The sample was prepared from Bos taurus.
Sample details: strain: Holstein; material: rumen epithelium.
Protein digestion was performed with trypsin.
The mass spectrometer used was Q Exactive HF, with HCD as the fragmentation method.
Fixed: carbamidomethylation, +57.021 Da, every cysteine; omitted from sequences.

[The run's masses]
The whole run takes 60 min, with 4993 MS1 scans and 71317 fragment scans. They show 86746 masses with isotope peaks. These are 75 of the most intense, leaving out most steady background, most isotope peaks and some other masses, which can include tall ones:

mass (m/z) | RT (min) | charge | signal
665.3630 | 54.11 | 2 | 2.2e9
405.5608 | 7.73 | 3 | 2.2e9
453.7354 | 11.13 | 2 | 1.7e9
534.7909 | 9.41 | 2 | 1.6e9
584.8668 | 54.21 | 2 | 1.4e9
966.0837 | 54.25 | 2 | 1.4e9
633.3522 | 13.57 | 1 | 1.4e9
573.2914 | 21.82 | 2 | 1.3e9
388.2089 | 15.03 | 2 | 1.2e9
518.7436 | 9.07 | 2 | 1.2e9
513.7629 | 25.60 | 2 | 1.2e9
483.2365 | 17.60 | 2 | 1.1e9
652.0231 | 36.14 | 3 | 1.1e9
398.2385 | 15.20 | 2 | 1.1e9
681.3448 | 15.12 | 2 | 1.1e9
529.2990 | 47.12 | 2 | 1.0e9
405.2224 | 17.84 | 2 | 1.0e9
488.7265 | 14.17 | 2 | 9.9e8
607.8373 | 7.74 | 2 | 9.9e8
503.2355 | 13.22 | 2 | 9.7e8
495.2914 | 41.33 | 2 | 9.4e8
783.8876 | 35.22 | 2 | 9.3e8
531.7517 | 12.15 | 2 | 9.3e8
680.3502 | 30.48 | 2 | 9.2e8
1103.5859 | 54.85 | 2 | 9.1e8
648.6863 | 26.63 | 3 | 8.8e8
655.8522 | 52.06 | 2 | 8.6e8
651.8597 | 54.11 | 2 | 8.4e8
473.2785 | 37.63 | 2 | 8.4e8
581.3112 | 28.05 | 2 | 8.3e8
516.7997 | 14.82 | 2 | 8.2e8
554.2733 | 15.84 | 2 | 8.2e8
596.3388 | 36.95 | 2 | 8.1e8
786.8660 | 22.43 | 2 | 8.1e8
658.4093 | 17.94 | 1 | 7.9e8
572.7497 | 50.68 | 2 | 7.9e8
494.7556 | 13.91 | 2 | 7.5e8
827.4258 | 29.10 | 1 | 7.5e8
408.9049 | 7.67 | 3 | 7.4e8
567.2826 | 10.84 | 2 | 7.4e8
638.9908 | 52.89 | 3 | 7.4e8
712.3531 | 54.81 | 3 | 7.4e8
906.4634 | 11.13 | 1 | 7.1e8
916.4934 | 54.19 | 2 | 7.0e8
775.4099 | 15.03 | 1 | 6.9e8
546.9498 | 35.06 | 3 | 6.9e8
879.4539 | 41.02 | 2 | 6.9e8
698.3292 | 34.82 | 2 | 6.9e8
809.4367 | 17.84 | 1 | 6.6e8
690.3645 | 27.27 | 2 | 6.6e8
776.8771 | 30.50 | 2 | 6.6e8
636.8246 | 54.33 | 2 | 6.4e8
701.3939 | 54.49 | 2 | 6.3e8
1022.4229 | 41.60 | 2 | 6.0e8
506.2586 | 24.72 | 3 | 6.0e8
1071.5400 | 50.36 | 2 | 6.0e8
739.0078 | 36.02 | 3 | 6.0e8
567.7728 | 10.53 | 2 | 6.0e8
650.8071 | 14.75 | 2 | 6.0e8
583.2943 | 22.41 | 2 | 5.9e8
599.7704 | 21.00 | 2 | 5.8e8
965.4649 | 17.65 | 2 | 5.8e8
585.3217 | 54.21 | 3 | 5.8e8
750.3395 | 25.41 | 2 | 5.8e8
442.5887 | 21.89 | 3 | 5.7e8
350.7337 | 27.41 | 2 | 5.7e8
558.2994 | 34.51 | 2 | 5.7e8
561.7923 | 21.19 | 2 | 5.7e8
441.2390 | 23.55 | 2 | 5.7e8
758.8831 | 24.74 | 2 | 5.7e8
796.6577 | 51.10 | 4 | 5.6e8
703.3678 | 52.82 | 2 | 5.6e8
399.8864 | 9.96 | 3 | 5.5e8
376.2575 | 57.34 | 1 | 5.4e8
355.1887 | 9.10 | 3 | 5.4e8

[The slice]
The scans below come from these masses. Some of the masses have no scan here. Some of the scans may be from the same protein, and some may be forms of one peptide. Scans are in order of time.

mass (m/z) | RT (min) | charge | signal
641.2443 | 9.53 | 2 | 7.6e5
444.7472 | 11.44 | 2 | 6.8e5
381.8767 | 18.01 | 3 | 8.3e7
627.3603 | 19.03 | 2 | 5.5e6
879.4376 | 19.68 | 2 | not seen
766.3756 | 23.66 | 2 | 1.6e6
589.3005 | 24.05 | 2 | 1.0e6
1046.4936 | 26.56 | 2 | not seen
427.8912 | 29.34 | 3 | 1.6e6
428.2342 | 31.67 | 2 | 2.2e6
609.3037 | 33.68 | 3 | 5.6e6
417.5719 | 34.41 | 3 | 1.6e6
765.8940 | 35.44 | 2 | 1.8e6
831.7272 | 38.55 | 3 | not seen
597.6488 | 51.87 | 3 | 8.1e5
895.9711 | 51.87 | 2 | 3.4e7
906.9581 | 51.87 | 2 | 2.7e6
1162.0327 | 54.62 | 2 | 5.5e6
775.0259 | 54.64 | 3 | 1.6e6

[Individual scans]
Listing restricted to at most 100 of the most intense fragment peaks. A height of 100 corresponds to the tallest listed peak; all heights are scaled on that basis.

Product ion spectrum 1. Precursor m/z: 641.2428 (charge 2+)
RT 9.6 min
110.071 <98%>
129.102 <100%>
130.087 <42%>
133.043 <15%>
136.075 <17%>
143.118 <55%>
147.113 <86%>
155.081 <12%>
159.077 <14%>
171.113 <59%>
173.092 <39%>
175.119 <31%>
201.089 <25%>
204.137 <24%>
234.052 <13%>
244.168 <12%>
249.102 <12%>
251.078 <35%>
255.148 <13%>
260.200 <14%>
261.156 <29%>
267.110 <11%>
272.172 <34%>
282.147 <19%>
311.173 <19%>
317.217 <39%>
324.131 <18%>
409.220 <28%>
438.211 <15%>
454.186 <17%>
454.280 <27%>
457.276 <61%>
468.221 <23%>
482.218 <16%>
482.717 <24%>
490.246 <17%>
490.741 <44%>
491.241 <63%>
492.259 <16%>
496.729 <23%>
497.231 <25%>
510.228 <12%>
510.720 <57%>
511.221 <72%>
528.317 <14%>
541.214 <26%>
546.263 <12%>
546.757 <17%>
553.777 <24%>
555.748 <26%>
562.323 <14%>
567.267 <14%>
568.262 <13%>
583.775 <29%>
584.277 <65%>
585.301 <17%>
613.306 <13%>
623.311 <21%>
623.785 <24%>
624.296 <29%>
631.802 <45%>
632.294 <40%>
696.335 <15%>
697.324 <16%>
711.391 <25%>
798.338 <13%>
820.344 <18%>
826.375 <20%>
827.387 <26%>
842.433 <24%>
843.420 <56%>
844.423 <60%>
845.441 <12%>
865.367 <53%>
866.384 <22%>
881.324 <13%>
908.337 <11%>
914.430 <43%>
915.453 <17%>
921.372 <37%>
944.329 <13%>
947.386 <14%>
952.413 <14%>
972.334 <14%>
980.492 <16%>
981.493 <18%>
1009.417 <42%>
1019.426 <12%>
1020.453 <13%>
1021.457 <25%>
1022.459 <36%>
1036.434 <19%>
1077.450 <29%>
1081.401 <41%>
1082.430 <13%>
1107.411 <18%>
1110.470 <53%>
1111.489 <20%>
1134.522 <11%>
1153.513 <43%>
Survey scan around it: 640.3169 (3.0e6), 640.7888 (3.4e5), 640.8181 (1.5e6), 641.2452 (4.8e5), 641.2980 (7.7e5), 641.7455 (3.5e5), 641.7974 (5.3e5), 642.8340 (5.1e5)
Call: AECTAEQCYK with a sodium ion in place of a proton (+21.982 Da) (unlocalised) (outside chance)
Protein: Malic enzyme (ME1, A0A3Q1MWC7), if the peptide is right
What each peak is: 129.102 y1-H2O | 130.087 y1-NH3 | 133.043 imm C(cam) | 136.075 imm Y | 147.113 y1 | 173.092 a2 | 201.089 b2 | 541.214 y8++ | 820.344 y6 | 921.372 y7 | 944.329 a8 | 972.334 b8 | 1081.401 y8

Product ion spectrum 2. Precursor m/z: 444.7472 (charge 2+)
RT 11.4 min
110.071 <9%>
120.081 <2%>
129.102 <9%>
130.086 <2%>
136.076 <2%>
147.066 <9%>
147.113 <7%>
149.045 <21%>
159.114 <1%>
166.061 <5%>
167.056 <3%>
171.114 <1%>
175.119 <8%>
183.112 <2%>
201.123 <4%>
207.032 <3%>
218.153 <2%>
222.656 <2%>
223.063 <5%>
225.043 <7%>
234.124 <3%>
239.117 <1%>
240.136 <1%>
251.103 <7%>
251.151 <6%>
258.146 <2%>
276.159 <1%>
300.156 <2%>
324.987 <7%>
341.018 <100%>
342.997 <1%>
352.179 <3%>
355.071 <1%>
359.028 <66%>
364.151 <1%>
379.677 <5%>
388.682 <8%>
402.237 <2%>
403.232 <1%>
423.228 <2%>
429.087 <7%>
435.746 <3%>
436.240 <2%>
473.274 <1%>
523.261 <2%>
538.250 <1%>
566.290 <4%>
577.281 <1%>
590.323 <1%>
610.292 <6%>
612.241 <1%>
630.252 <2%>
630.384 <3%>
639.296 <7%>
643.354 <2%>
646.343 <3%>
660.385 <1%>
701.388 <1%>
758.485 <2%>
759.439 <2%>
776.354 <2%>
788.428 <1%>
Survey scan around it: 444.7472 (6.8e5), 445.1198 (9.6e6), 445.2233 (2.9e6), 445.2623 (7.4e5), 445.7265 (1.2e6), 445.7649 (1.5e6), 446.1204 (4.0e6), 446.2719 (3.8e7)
Call: unassigned

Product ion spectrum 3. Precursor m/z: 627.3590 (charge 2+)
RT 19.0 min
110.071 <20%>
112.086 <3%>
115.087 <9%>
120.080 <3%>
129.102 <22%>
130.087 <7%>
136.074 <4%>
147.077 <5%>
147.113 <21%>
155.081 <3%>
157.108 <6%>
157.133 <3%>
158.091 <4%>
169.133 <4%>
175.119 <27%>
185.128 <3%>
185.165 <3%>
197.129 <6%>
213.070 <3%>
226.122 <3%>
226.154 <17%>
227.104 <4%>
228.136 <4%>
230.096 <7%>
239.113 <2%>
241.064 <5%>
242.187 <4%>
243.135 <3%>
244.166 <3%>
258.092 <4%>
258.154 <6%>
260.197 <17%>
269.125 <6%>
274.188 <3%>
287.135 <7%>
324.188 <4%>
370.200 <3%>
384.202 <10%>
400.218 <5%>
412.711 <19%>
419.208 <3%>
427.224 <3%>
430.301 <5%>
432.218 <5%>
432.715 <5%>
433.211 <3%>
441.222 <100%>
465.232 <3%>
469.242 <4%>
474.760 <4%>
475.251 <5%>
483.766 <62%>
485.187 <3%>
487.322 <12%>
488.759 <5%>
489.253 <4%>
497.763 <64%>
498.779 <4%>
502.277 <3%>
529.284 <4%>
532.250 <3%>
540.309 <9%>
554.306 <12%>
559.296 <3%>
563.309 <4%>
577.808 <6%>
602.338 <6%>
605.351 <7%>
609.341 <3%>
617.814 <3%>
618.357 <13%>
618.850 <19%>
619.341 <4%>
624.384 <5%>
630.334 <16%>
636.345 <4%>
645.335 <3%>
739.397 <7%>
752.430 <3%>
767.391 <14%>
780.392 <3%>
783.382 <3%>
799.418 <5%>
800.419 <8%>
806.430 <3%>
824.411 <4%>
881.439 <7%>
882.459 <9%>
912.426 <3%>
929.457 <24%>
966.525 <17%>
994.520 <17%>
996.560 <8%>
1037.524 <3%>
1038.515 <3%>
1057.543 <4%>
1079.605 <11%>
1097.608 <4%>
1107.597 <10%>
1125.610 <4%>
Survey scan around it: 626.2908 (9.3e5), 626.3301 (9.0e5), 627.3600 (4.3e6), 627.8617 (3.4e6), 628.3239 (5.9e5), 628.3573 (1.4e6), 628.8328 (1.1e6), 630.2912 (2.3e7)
Call: RTPFGAHGGLLK (favoured)
What each peak is: 110.071 imm H | 112.086 imm R-NH3 | 120.080 imm F | 129.102 y1-H2O | 130.087 y1-NH3 | 147.113 y1 | 228.136 int. GGL | 242.187 y2-H2O | 258.154 b2 | 260.197 y2 | 384.202 b7++ | 412.711 b8++ | 430.301 y4 | 432.218 b9-H2O++ | 441.222 b9++ | 487.322 y5 | 488.759 b10-H2O++ | 489.253 b10-NH3++ | 497.763 b10++ | 498.779 y10++ | 502.277 b4 | 540.309 y11-H2O++ | 554.306 b11++ | 559.296 b5 | 602.338 a6 | 618.357 prec-H2O++ | 618.850 prec-NH3++ | 624.384 y6 | 630.334 b6 | 739.397 a7 | 752.430 y8 | 767.391 b7 | 824.411 b8 | 881.439 b9 | 966.525 a10 | 994.520 b10 | 996.560 y10 | 1079.605 y11-H2O | 1097.608 y11 | 1107.597 b11

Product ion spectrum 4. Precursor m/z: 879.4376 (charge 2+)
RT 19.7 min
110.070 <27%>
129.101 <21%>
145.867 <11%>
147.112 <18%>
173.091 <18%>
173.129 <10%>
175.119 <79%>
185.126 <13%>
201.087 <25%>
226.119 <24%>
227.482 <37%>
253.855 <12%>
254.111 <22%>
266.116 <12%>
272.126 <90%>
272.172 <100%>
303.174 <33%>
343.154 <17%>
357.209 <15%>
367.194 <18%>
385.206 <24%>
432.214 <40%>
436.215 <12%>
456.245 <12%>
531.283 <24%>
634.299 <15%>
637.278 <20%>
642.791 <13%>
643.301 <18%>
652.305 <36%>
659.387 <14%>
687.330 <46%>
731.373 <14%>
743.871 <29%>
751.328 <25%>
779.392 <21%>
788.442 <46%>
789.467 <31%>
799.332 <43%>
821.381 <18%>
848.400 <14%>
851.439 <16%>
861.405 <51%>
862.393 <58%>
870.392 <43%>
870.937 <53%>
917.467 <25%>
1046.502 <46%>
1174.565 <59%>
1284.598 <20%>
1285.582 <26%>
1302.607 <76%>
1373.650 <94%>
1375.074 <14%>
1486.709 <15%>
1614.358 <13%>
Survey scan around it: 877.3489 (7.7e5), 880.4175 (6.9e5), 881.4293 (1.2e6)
Call: EAALAQQEEEKVEQR (secure)
Protein: Spliceosome associated factor 3, U4/U6 recycling protein (SART3, A0ABI0NTJ2)
What each peak is: 173.091 a2 | 175.119 y1 | 185.126 int. AL | 201.087 b2 | 254.111 b3-H2O | 272.126 b3 | 303.174 y2 | 357.209 a4 | 367.194 b4-H2O | 385.206 b4 | 432.214 y3 | 456.245 b5 | 531.283 y4 | 643.301 y10-NH3++ | 659.387 y5 | 687.330 y11++ | 743.871 y12++ | 779.392 y13++ | 788.442 y6 | 870.937 prec-NH3++ | 917.467 y7 | 1046.502 y8 | 1174.565 y9 | 1284.598 y10-H2O | 1285.582 y10-NH3 | 1302.607 y10 | 1373.650 y11

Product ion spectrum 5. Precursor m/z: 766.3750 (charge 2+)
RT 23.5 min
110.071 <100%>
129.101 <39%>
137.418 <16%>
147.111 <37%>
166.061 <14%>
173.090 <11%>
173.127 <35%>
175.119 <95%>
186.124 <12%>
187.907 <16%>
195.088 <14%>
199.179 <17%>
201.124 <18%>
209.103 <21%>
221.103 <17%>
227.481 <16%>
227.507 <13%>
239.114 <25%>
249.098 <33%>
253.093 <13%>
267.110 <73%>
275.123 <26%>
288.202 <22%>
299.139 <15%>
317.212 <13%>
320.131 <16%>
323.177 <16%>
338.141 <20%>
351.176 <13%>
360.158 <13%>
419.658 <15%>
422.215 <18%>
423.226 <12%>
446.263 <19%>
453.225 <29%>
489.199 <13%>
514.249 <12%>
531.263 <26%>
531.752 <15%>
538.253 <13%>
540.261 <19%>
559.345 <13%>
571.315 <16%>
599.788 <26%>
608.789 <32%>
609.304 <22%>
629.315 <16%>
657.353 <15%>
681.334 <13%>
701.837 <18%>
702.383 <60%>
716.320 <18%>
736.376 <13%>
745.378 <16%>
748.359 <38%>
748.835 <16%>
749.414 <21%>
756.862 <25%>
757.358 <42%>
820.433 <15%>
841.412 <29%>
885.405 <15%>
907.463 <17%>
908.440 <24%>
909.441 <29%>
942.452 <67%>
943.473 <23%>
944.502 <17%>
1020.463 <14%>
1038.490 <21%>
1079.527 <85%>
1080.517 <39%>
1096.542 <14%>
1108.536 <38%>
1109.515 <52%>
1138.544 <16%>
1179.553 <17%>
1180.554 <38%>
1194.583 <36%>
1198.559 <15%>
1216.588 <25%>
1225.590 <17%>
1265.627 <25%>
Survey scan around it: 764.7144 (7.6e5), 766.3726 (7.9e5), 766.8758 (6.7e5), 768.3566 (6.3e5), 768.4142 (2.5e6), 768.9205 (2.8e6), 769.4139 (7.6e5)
Call: EHASYEQQLEAVK (secure)
Protein: Structural maintenance of chromosomes protein (SMC2, F1MY41)
What each peak is: 110.071 imm H | 129.101 y1-H2O | 147.111 y1 | 239.114 a2 | 249.098 b2-H2O | 267.110 b2 | 317.212 y3 | 320.131 b3-H2O | 338.141 b3 | 446.263 y4 | 559.345 y5 | 701.837 y12++ | 757.358 prec-H2O++ | 944.502 y8 | 1194.583 y10 | 1265.627 y11

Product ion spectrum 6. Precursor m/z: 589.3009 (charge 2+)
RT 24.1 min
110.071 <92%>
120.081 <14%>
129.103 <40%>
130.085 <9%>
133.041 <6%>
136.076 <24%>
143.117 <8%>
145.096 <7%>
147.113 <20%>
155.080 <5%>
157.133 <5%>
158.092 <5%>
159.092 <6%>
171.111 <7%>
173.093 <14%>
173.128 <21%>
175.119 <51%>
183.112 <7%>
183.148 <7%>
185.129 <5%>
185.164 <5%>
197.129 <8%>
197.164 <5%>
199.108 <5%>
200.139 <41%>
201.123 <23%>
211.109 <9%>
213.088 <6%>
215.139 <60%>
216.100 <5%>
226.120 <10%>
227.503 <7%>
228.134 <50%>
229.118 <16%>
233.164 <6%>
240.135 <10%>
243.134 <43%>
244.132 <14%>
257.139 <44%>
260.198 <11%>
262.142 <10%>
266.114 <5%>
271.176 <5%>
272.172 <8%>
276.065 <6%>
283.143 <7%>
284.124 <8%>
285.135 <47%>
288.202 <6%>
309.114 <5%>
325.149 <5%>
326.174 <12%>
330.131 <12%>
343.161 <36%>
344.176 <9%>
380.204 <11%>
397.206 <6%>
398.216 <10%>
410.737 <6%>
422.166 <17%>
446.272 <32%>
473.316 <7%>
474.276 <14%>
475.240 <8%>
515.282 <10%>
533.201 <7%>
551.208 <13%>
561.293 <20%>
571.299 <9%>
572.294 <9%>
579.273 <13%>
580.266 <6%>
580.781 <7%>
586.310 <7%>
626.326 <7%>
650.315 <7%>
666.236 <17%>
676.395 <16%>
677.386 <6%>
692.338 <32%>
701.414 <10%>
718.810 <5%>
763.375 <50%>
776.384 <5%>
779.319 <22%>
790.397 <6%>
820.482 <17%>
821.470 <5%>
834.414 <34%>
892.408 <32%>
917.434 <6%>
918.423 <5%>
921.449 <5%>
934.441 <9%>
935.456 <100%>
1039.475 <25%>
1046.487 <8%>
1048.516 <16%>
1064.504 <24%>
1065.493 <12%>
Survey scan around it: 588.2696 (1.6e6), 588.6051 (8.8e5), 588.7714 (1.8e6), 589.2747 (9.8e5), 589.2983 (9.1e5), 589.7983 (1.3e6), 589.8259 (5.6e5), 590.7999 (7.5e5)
Call: IETAAMDGTLR (secure)
Protein: Prolow-density lipoprotein receptor-related protein 1 (LRP1, E1BGJ0)
What each peak is: 158.092 y1-NH3 | 175.119 y1 | 215.139 a2 | 243.134 b2 | 271.176 y2-NH3 | 288.202 y2 | 326.174 b3-H2O | 344.176 b3 | 397.206 b4-H2O | 446.272 y4 | 561.293 y5 | 580.781 prec-NH3++ | 692.338 y6 | 763.375 y7 | 834.414 y8 | 918.423 y9-NH3 | 935.456 y9 | 1046.487 y10-H2O | 1064.504 y10

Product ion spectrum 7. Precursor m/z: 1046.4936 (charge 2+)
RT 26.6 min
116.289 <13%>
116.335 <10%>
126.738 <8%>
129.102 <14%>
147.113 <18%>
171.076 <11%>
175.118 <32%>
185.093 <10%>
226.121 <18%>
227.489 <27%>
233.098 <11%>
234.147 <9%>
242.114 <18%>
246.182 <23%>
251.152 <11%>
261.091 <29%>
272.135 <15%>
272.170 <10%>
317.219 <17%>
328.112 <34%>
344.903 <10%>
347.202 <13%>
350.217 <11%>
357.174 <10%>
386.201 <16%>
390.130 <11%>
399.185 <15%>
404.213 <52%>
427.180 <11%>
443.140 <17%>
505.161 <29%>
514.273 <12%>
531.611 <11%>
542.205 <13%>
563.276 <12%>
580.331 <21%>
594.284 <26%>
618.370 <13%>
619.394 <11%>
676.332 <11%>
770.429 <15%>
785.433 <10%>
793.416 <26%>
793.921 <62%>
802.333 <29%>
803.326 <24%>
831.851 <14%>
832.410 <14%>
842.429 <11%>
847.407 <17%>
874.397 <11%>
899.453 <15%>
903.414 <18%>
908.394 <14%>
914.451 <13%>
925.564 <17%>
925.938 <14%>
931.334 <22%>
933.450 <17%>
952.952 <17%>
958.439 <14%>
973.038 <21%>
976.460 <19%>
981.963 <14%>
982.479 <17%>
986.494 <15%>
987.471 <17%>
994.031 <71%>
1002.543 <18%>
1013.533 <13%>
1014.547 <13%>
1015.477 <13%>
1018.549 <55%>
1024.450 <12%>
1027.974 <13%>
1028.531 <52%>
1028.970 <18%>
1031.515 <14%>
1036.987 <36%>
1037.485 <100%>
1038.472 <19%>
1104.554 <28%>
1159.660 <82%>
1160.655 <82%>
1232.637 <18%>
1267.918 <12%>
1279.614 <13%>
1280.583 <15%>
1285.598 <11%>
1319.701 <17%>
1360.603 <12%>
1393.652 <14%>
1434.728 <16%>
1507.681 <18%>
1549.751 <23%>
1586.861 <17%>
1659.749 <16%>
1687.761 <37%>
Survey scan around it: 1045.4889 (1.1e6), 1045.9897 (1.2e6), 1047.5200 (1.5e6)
Call: ELNWDDSKKEEELETAR (secure)
Protein: Glycerol-3-phosphate dehydrogenase, mitochondrial (GPD2, A6QLU1)
What each peak is: 175.118 y1 | 347.202 y3 | 357.174 b3 | 847.407 y7 | 958.439 y8-H2O | 976.460 y8 | 981.963 y16++ | 1037.485 prec-H2O++ | 1104.554 y9 | 1232.637 y10 | 1319.701 y11 | 1434.728 y12 | 1549.751 y13

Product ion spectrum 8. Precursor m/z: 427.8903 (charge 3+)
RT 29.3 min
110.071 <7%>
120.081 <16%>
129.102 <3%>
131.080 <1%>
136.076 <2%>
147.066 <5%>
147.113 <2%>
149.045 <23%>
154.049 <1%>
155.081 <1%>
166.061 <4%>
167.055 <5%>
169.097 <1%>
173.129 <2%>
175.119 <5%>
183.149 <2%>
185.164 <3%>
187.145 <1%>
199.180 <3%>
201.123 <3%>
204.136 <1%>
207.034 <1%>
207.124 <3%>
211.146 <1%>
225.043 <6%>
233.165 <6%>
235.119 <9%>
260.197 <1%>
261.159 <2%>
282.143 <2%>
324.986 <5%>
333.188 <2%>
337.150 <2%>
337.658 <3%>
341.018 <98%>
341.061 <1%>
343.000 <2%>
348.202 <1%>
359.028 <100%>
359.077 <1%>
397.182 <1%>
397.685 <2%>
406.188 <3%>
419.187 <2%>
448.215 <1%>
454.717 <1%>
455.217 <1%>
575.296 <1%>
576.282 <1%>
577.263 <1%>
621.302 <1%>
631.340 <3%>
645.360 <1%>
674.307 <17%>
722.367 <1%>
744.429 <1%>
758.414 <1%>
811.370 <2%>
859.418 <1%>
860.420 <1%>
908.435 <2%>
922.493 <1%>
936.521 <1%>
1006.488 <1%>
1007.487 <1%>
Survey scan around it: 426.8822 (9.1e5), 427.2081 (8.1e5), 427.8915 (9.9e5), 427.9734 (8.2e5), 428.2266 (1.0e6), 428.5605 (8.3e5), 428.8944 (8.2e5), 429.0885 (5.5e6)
Call: FLLPHPEDASR (secure)
Protein: Cytochrome P450 26A1 (CYP26A1, F1MZS4)
What each peak is: 110.071 imm H | 120.081 imm F | 175.119 y1 | 233.165 a2 | 261.159 b2 | 333.188 y3 | 337.658 y6++ | 397.182 y7-H2O++ | 406.188 y7++ | 448.215 y4 | 454.717 y8++ | 577.263 y5 | 674.307 y6 | 811.370 y7 | 908.435 y8

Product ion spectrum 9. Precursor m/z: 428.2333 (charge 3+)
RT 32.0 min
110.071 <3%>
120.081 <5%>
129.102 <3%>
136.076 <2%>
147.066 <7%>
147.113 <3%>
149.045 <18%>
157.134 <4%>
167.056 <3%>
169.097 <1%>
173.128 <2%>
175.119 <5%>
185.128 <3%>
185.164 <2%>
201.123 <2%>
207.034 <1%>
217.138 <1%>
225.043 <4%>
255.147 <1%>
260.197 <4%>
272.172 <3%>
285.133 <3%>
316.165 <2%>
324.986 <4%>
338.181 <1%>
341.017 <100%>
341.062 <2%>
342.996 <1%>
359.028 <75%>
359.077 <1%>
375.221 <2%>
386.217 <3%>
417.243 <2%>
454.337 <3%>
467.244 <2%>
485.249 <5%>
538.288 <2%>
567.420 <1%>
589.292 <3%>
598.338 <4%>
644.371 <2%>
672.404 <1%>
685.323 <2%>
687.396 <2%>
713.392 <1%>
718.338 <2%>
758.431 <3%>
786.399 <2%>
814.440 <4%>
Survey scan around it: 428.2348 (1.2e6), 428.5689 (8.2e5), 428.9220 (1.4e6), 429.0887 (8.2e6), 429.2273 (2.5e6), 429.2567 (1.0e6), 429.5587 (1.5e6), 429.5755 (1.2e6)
Call: ALFHTDLVNPR (probable)
Protein: Nidogen-2 (NID2, A7E306)
What each peak is: 110.071 imm H | 120.081 imm F | 157.134 a2 | 175.119 y1 | 185.128 b2 | 255.147 y2-NH3 | 272.172 y2 | 386.217 y3 | 467.244 y8-H2O++ | 685.323 b6 | 713.392 y6 | 814.440 y7

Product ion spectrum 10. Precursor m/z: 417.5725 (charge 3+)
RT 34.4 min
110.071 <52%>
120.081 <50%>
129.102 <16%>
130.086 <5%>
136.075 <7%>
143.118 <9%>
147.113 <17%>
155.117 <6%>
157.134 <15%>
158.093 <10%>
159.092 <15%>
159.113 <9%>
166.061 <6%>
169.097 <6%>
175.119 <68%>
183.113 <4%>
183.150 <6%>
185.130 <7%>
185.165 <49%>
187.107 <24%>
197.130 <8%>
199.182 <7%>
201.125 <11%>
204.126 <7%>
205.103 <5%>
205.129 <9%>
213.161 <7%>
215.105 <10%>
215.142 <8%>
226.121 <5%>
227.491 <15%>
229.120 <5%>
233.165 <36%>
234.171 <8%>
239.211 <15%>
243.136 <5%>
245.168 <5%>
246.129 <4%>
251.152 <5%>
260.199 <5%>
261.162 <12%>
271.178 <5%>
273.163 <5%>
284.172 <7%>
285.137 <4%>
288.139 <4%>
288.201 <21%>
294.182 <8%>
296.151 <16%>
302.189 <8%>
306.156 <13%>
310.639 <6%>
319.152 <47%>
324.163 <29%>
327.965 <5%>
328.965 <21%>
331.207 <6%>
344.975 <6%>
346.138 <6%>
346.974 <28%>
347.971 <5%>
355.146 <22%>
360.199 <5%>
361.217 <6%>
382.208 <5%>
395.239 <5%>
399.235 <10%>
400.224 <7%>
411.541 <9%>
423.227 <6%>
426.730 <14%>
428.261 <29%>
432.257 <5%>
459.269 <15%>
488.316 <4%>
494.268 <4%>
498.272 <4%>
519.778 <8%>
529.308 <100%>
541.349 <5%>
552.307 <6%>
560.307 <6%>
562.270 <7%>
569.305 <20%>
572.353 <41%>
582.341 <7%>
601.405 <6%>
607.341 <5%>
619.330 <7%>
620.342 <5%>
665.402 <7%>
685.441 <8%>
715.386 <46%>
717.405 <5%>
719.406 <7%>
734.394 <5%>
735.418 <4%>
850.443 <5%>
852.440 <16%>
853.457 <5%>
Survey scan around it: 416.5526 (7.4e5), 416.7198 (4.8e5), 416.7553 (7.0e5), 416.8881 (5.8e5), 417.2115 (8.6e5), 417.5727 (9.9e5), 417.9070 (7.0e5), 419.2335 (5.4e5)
Call: LVSVHWPASVR (secure)
Protein: Cytochrome P450 26A1 (CYP26A1, F1MZS4)
What each peak is: 110.071 imm H | 158.093 y1-NH3 | 159.092 imm W | 175.119 y1 | 185.165 a2 | 213.161 b2 | 306.156 int. SVH-H2O | 324.163 int. SVH | 361.217 y3 | 426.730 y7++ | 432.257 y4 | 519.778 y9++ | 529.308 y5 | 560.307 y10-H2O++ | 569.305 y10++ | 715.386 y6 | 852.440 y7

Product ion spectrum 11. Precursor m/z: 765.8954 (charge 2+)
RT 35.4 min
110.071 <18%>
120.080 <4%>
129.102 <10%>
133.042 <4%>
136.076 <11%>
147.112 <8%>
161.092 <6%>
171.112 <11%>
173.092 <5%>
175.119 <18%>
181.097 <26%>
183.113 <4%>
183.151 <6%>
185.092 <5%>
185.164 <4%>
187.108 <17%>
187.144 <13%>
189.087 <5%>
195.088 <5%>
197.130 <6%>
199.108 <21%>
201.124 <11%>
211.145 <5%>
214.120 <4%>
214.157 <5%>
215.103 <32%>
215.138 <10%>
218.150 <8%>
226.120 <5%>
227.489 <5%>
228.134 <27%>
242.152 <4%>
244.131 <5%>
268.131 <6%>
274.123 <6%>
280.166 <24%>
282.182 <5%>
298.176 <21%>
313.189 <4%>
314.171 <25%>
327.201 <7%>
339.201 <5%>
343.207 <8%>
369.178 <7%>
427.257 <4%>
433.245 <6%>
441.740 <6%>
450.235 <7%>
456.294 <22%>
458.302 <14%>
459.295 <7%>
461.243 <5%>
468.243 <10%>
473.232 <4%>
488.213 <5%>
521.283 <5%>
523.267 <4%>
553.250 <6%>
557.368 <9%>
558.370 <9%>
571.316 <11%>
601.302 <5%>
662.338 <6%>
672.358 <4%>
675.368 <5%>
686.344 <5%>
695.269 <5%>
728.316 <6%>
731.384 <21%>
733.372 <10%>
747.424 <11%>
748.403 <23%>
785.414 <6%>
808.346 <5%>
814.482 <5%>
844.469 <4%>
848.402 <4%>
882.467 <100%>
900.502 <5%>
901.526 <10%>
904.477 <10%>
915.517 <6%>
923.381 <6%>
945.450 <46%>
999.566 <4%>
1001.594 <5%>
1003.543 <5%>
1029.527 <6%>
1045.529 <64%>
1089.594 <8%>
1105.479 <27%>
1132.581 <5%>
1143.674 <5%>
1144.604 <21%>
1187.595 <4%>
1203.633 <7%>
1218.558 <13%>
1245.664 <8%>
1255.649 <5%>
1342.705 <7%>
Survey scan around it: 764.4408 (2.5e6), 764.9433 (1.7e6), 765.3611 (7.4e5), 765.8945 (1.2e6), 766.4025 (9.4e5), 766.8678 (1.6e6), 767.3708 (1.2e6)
Call: TSPTVYPVDDLPAR (secure)
Protein: Cytochrome P450 26A1 (CYP26A1, F1MZS4)
What each peak is: 136.076 imm Y | 161.092 a2 | 175.119 y1 | 189.087 b2 | 268.131 b3-H2O | 280.166 int. PTV-H2O | 282.182 int. LPA | 298.176 int. PTV | 343.207 y3 | 369.178 b4-H2O | 441.740 y8++ | 456.294 y4 | 468.243 b5-H2O | 523.267 y9++ | 571.316 y5 | 686.344 y6 | 785.414 y7 | 882.467 y8 | 1045.529 y9 | 1144.604 y10 | 1245.664 y11 | 1342.705 y12
Likely also present: DVVICPDASLEDAK (2+), giving 147.112 y1 | 215.103 b2 | 218.150 y2 | 314.171 b3 | 427.257 b4 | 662.338 y6 | 733.372 y7 | 848.402 y8 | 945.450 y9 | 1105.479 y10

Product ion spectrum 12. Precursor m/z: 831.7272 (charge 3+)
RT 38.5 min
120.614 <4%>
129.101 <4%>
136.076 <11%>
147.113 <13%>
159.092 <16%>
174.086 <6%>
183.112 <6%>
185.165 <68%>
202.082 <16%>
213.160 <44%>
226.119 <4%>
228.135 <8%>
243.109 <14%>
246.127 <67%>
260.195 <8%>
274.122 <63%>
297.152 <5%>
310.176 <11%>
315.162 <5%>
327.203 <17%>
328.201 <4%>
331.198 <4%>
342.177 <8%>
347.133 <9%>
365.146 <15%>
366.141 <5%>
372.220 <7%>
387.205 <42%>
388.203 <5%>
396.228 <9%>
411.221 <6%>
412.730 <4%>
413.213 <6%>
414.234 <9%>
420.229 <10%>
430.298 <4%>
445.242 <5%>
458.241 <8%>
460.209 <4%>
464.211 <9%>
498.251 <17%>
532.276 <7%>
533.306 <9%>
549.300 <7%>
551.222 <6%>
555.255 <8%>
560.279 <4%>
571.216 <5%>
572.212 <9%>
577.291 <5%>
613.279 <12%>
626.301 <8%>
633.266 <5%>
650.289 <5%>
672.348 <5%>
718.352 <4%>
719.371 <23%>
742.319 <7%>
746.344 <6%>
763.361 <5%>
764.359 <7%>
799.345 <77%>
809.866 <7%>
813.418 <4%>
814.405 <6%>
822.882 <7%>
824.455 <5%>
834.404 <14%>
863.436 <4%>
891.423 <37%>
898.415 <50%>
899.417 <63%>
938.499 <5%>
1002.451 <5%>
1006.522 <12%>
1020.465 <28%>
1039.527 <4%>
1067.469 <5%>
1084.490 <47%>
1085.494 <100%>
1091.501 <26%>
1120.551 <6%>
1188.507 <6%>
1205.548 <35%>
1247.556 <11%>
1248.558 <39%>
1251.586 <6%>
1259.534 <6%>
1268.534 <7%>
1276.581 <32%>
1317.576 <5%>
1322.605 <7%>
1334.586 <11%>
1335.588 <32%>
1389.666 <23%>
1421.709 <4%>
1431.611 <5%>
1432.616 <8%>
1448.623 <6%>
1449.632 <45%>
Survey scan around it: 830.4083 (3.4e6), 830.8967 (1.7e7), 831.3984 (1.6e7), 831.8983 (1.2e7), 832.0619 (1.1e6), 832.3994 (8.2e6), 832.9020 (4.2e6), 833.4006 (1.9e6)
Call: not identified

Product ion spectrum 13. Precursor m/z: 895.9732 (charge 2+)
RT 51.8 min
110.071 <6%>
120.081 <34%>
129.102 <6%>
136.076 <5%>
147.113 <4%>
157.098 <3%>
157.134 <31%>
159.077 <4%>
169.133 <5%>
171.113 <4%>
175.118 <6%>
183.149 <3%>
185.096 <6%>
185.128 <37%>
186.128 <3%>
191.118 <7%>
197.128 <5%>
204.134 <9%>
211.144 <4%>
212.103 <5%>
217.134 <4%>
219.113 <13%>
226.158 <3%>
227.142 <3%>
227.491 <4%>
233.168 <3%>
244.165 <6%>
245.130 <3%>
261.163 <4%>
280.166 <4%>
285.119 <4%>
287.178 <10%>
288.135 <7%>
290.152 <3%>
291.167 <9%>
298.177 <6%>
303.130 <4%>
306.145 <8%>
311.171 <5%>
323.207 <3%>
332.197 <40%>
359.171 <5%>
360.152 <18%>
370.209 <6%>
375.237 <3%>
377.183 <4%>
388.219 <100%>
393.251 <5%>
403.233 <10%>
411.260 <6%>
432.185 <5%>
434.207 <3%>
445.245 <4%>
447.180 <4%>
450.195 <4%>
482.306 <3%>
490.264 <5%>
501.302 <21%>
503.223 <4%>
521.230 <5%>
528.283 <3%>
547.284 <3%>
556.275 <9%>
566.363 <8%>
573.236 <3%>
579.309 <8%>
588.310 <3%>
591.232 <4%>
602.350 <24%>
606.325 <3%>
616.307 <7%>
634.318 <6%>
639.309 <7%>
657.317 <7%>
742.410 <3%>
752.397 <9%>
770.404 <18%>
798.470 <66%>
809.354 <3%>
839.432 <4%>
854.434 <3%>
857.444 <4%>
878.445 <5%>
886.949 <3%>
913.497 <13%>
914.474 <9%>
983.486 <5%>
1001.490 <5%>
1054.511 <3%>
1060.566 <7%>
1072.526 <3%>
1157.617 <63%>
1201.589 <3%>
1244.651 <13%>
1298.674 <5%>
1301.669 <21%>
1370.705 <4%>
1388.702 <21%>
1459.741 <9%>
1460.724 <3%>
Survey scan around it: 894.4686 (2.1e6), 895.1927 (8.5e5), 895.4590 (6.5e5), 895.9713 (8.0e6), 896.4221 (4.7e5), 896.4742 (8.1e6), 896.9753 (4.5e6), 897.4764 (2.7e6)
Call: AIFASGSPFDPVTLPSGK (secure)
Protein: Malic enzyme (ME1, A0A3Q1MWC7)
What each peak is: 120.081 imm F | 129.102 y1-H2O | 147.113 y1 | 157.134 a2 | 159.077 int. AS | 169.133 int. PV-CO | 183.149 int. LP-CO | 185.128 b2 | 191.118 int. FA-CO | 197.128 int. PV | 204.134 y2 | 211.144 int. LP | 217.134 int. PF-CO | 219.113 int. FA | 245.130 int. PF | 280.166 int. PVT-H2O | 288.135 int. FAS-H2O | 291.167 y3 | 298.177 int. PVT | 303.130 int. ASGS | 306.145 int. FAS | 332.197 b3 | 370.209 y4-H2O | 375.237 a4 | 388.219 y4 | 403.233 b4 | 411.260 int. PVTL | 490.264 b5 | 501.302 y5 | 547.284 b6 | 556.275 int. PFDPV | 579.309 y11++ | 602.350 y6 | 606.325 a7 | 616.307 b7-H2O | 634.318 b7 | 798.470 y8 | 878.445 b9 | 913.497 y9 | 1060.566 y10 | 1157.617 y11 | 1244.651 y12 | 1301.669 y13 | 1370.705 y14-H2O | 1388.702 y14 | 1459.741 y15

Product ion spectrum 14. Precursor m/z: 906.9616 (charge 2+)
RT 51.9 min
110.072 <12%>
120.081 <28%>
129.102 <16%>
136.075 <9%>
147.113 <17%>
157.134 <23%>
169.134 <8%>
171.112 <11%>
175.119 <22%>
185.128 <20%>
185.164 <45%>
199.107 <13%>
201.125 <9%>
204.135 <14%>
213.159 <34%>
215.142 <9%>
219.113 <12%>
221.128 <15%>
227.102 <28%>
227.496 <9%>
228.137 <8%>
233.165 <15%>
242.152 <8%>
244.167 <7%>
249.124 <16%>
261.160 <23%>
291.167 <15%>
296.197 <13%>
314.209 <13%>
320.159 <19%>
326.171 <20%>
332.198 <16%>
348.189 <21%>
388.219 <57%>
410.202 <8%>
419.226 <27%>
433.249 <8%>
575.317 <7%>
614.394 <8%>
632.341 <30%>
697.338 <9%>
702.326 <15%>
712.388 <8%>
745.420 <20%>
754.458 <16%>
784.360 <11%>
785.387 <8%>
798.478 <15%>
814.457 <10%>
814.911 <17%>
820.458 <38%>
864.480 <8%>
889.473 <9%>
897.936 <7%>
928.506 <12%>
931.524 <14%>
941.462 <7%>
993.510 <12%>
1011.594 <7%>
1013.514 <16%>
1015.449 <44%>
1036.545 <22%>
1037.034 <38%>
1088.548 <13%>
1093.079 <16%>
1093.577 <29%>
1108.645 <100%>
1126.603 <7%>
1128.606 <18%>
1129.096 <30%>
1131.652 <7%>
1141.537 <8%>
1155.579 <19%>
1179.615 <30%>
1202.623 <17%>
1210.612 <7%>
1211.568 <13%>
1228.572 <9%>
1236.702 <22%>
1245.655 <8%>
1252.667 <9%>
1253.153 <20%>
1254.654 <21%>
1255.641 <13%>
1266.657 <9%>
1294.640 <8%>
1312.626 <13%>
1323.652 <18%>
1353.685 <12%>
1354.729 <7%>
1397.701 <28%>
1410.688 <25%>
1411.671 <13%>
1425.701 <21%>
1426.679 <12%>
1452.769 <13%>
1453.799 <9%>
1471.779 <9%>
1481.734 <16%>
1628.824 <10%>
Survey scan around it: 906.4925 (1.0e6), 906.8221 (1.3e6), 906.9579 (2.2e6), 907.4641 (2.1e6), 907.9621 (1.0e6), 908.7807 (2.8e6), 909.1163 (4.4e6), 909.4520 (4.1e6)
Relative to scan 13, the neutral mass is about 21.98 Da heavier. Recurring here: that scan's b2, b3, y1, y2, y3, y4 and y8. Moved by the same mass: scan 13's y11 to 1179.615, y13 to 1323.652, y14 to 1410.688, y15 to 1481.734.
Call: AIFASGSPFDPVTLPSGK and a sodium ion in place of a proton (+21.982 Da), position not fixed by the fragments (probable)
Protein: Malic enzyme (ME1, A0A3Q1MWC7)
What each peak is: 120.081 imm F | 129.102 y1-H2O | 147.113 y1 | 157.134 a2 | 185.128 b2 | 204.135 y2 | 291.167 y3 | 296.197 int. VTL-H2O | 314.209 int. VTL | 332.198 b3 | 388.219 y4 | 697.338 y14-NH3++ | 798.478 y8 | 814.911 y16++ | 1015.449 b10 | 1179.615 y11 | 1211.568 b12 | 1266.657 y12 | 1312.626 b13 | 1323.652 y13 | 1410.688 y14 | 1425.701 b14 | 1481.734 y15 | 1628.824 y16

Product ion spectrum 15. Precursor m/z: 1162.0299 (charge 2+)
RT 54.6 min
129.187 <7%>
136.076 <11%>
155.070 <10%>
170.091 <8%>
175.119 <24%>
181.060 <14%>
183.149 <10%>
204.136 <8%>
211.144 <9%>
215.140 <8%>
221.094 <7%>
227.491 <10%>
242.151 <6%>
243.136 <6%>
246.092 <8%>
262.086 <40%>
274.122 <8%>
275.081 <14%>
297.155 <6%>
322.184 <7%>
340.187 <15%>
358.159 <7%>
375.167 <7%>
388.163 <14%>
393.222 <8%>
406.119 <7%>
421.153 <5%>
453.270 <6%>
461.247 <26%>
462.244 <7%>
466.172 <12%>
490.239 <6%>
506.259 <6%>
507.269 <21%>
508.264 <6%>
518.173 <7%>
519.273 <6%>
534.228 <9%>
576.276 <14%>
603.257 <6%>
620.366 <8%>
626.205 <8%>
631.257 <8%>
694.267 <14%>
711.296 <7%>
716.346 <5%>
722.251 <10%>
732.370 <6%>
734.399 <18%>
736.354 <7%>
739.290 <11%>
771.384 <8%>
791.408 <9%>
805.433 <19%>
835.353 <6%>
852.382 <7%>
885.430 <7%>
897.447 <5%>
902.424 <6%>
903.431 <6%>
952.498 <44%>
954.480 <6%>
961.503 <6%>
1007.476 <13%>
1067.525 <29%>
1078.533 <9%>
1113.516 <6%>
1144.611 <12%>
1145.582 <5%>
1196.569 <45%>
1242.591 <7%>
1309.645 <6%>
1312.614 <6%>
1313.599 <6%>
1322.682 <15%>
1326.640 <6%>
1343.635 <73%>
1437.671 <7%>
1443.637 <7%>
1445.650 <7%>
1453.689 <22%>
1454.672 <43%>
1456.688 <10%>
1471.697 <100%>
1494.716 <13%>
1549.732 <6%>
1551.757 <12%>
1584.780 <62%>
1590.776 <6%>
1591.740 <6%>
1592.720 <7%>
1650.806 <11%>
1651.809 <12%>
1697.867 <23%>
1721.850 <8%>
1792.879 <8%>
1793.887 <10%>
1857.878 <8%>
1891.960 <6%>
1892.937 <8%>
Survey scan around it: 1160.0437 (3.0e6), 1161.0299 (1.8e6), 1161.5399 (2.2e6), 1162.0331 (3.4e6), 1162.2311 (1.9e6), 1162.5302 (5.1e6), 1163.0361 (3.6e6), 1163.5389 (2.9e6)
Call: YGMNCLIQFEDFANINAFR (secure)
Protein: Malic enzyme (ME1, A0A3Q1MWC7)
What each peak is: 136.076 imm Y | 175.119 y1 | 221.094 b2 | 242.151 int. IQ | 246.092 int. MN | 274.122 int. CL | 275.081 int. NC | 322.184 y2 | 388.163 int. NCL | 393.222 y3 | 406.119 int. MNC | 466.172 b4 | 490.239 y4-NH3 | 507.269 y4 | 626.205 b5 | 711.296 a6 | 734.399 y6 | 736.354 y12++ | 739.290 b6 | 805.433 y7 | 835.353 b7-NH3 | 852.382 b7 | 952.498 y8 | 1067.525 y9 | 1196.569 y10 | 1343.635 y11 | 1453.689 y12-H2O | 1454.672 y12-NH3 | 1471.697 y12 | 1584.780 y13 | 1697.867 y14 | 1857.878 y15

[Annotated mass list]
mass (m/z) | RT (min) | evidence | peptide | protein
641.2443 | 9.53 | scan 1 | AECTAEQCYK with a sodium ion in place of a proton (+21.982 Da) (unlocalised) (only a guess) | ME1, if the peptide is right
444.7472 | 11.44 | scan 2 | unknown | -
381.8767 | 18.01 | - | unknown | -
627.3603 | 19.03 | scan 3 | RTPFGAHGGLLK (uncertain) | -
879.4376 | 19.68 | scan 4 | EAALAQQEEEKVEQR | SART3
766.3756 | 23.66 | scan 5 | EHASYEQQLEAVK | SMC2
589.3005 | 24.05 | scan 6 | IETAAMDGTLR | LRP1
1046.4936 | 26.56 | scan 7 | ELNWDDSKKEEELETAR | GPD2
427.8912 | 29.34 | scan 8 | FLLPHPEDASR | CYP26A1
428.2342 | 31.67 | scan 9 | ALFHTDLVNPR | NID2
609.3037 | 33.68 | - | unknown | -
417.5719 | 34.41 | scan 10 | LVSVHWPASVR | CYP26A1
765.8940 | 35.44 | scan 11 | TSPTVYPVDDLPAR | CYP26A1
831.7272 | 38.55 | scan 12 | unknown | -
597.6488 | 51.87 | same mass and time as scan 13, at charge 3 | AIFASGSPFDPVTLPSGK | ME1
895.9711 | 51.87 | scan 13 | AIFASGSPFDPVTLPSGK | ME1
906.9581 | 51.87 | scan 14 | AIFASGSPFDPVTLPSGK, carrying a sodium ion in place of a proton (+21.982 Da) at an undetermined site | ME1
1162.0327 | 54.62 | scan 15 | YGMNCLIQFEDFANINAFR | ME1
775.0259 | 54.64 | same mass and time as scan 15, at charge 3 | YGMNCLIQFEDFANINAFR | ME1

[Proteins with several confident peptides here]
- Scans 8, 10 and 11: 3 peptides of Cytochrome P450 26A1 (CYP26A1, F1MZS4). These scans cover residues 107-117, 419-429 and 476-489 of its 497 residues.
- Scans 13, 14 and 15: 2 peptides of Malic enzyme (ME1, A0A3Q1MWC7). These scans cover residues 233-251 and 425-442 of its 568 residues. Scan 1 may belong here too.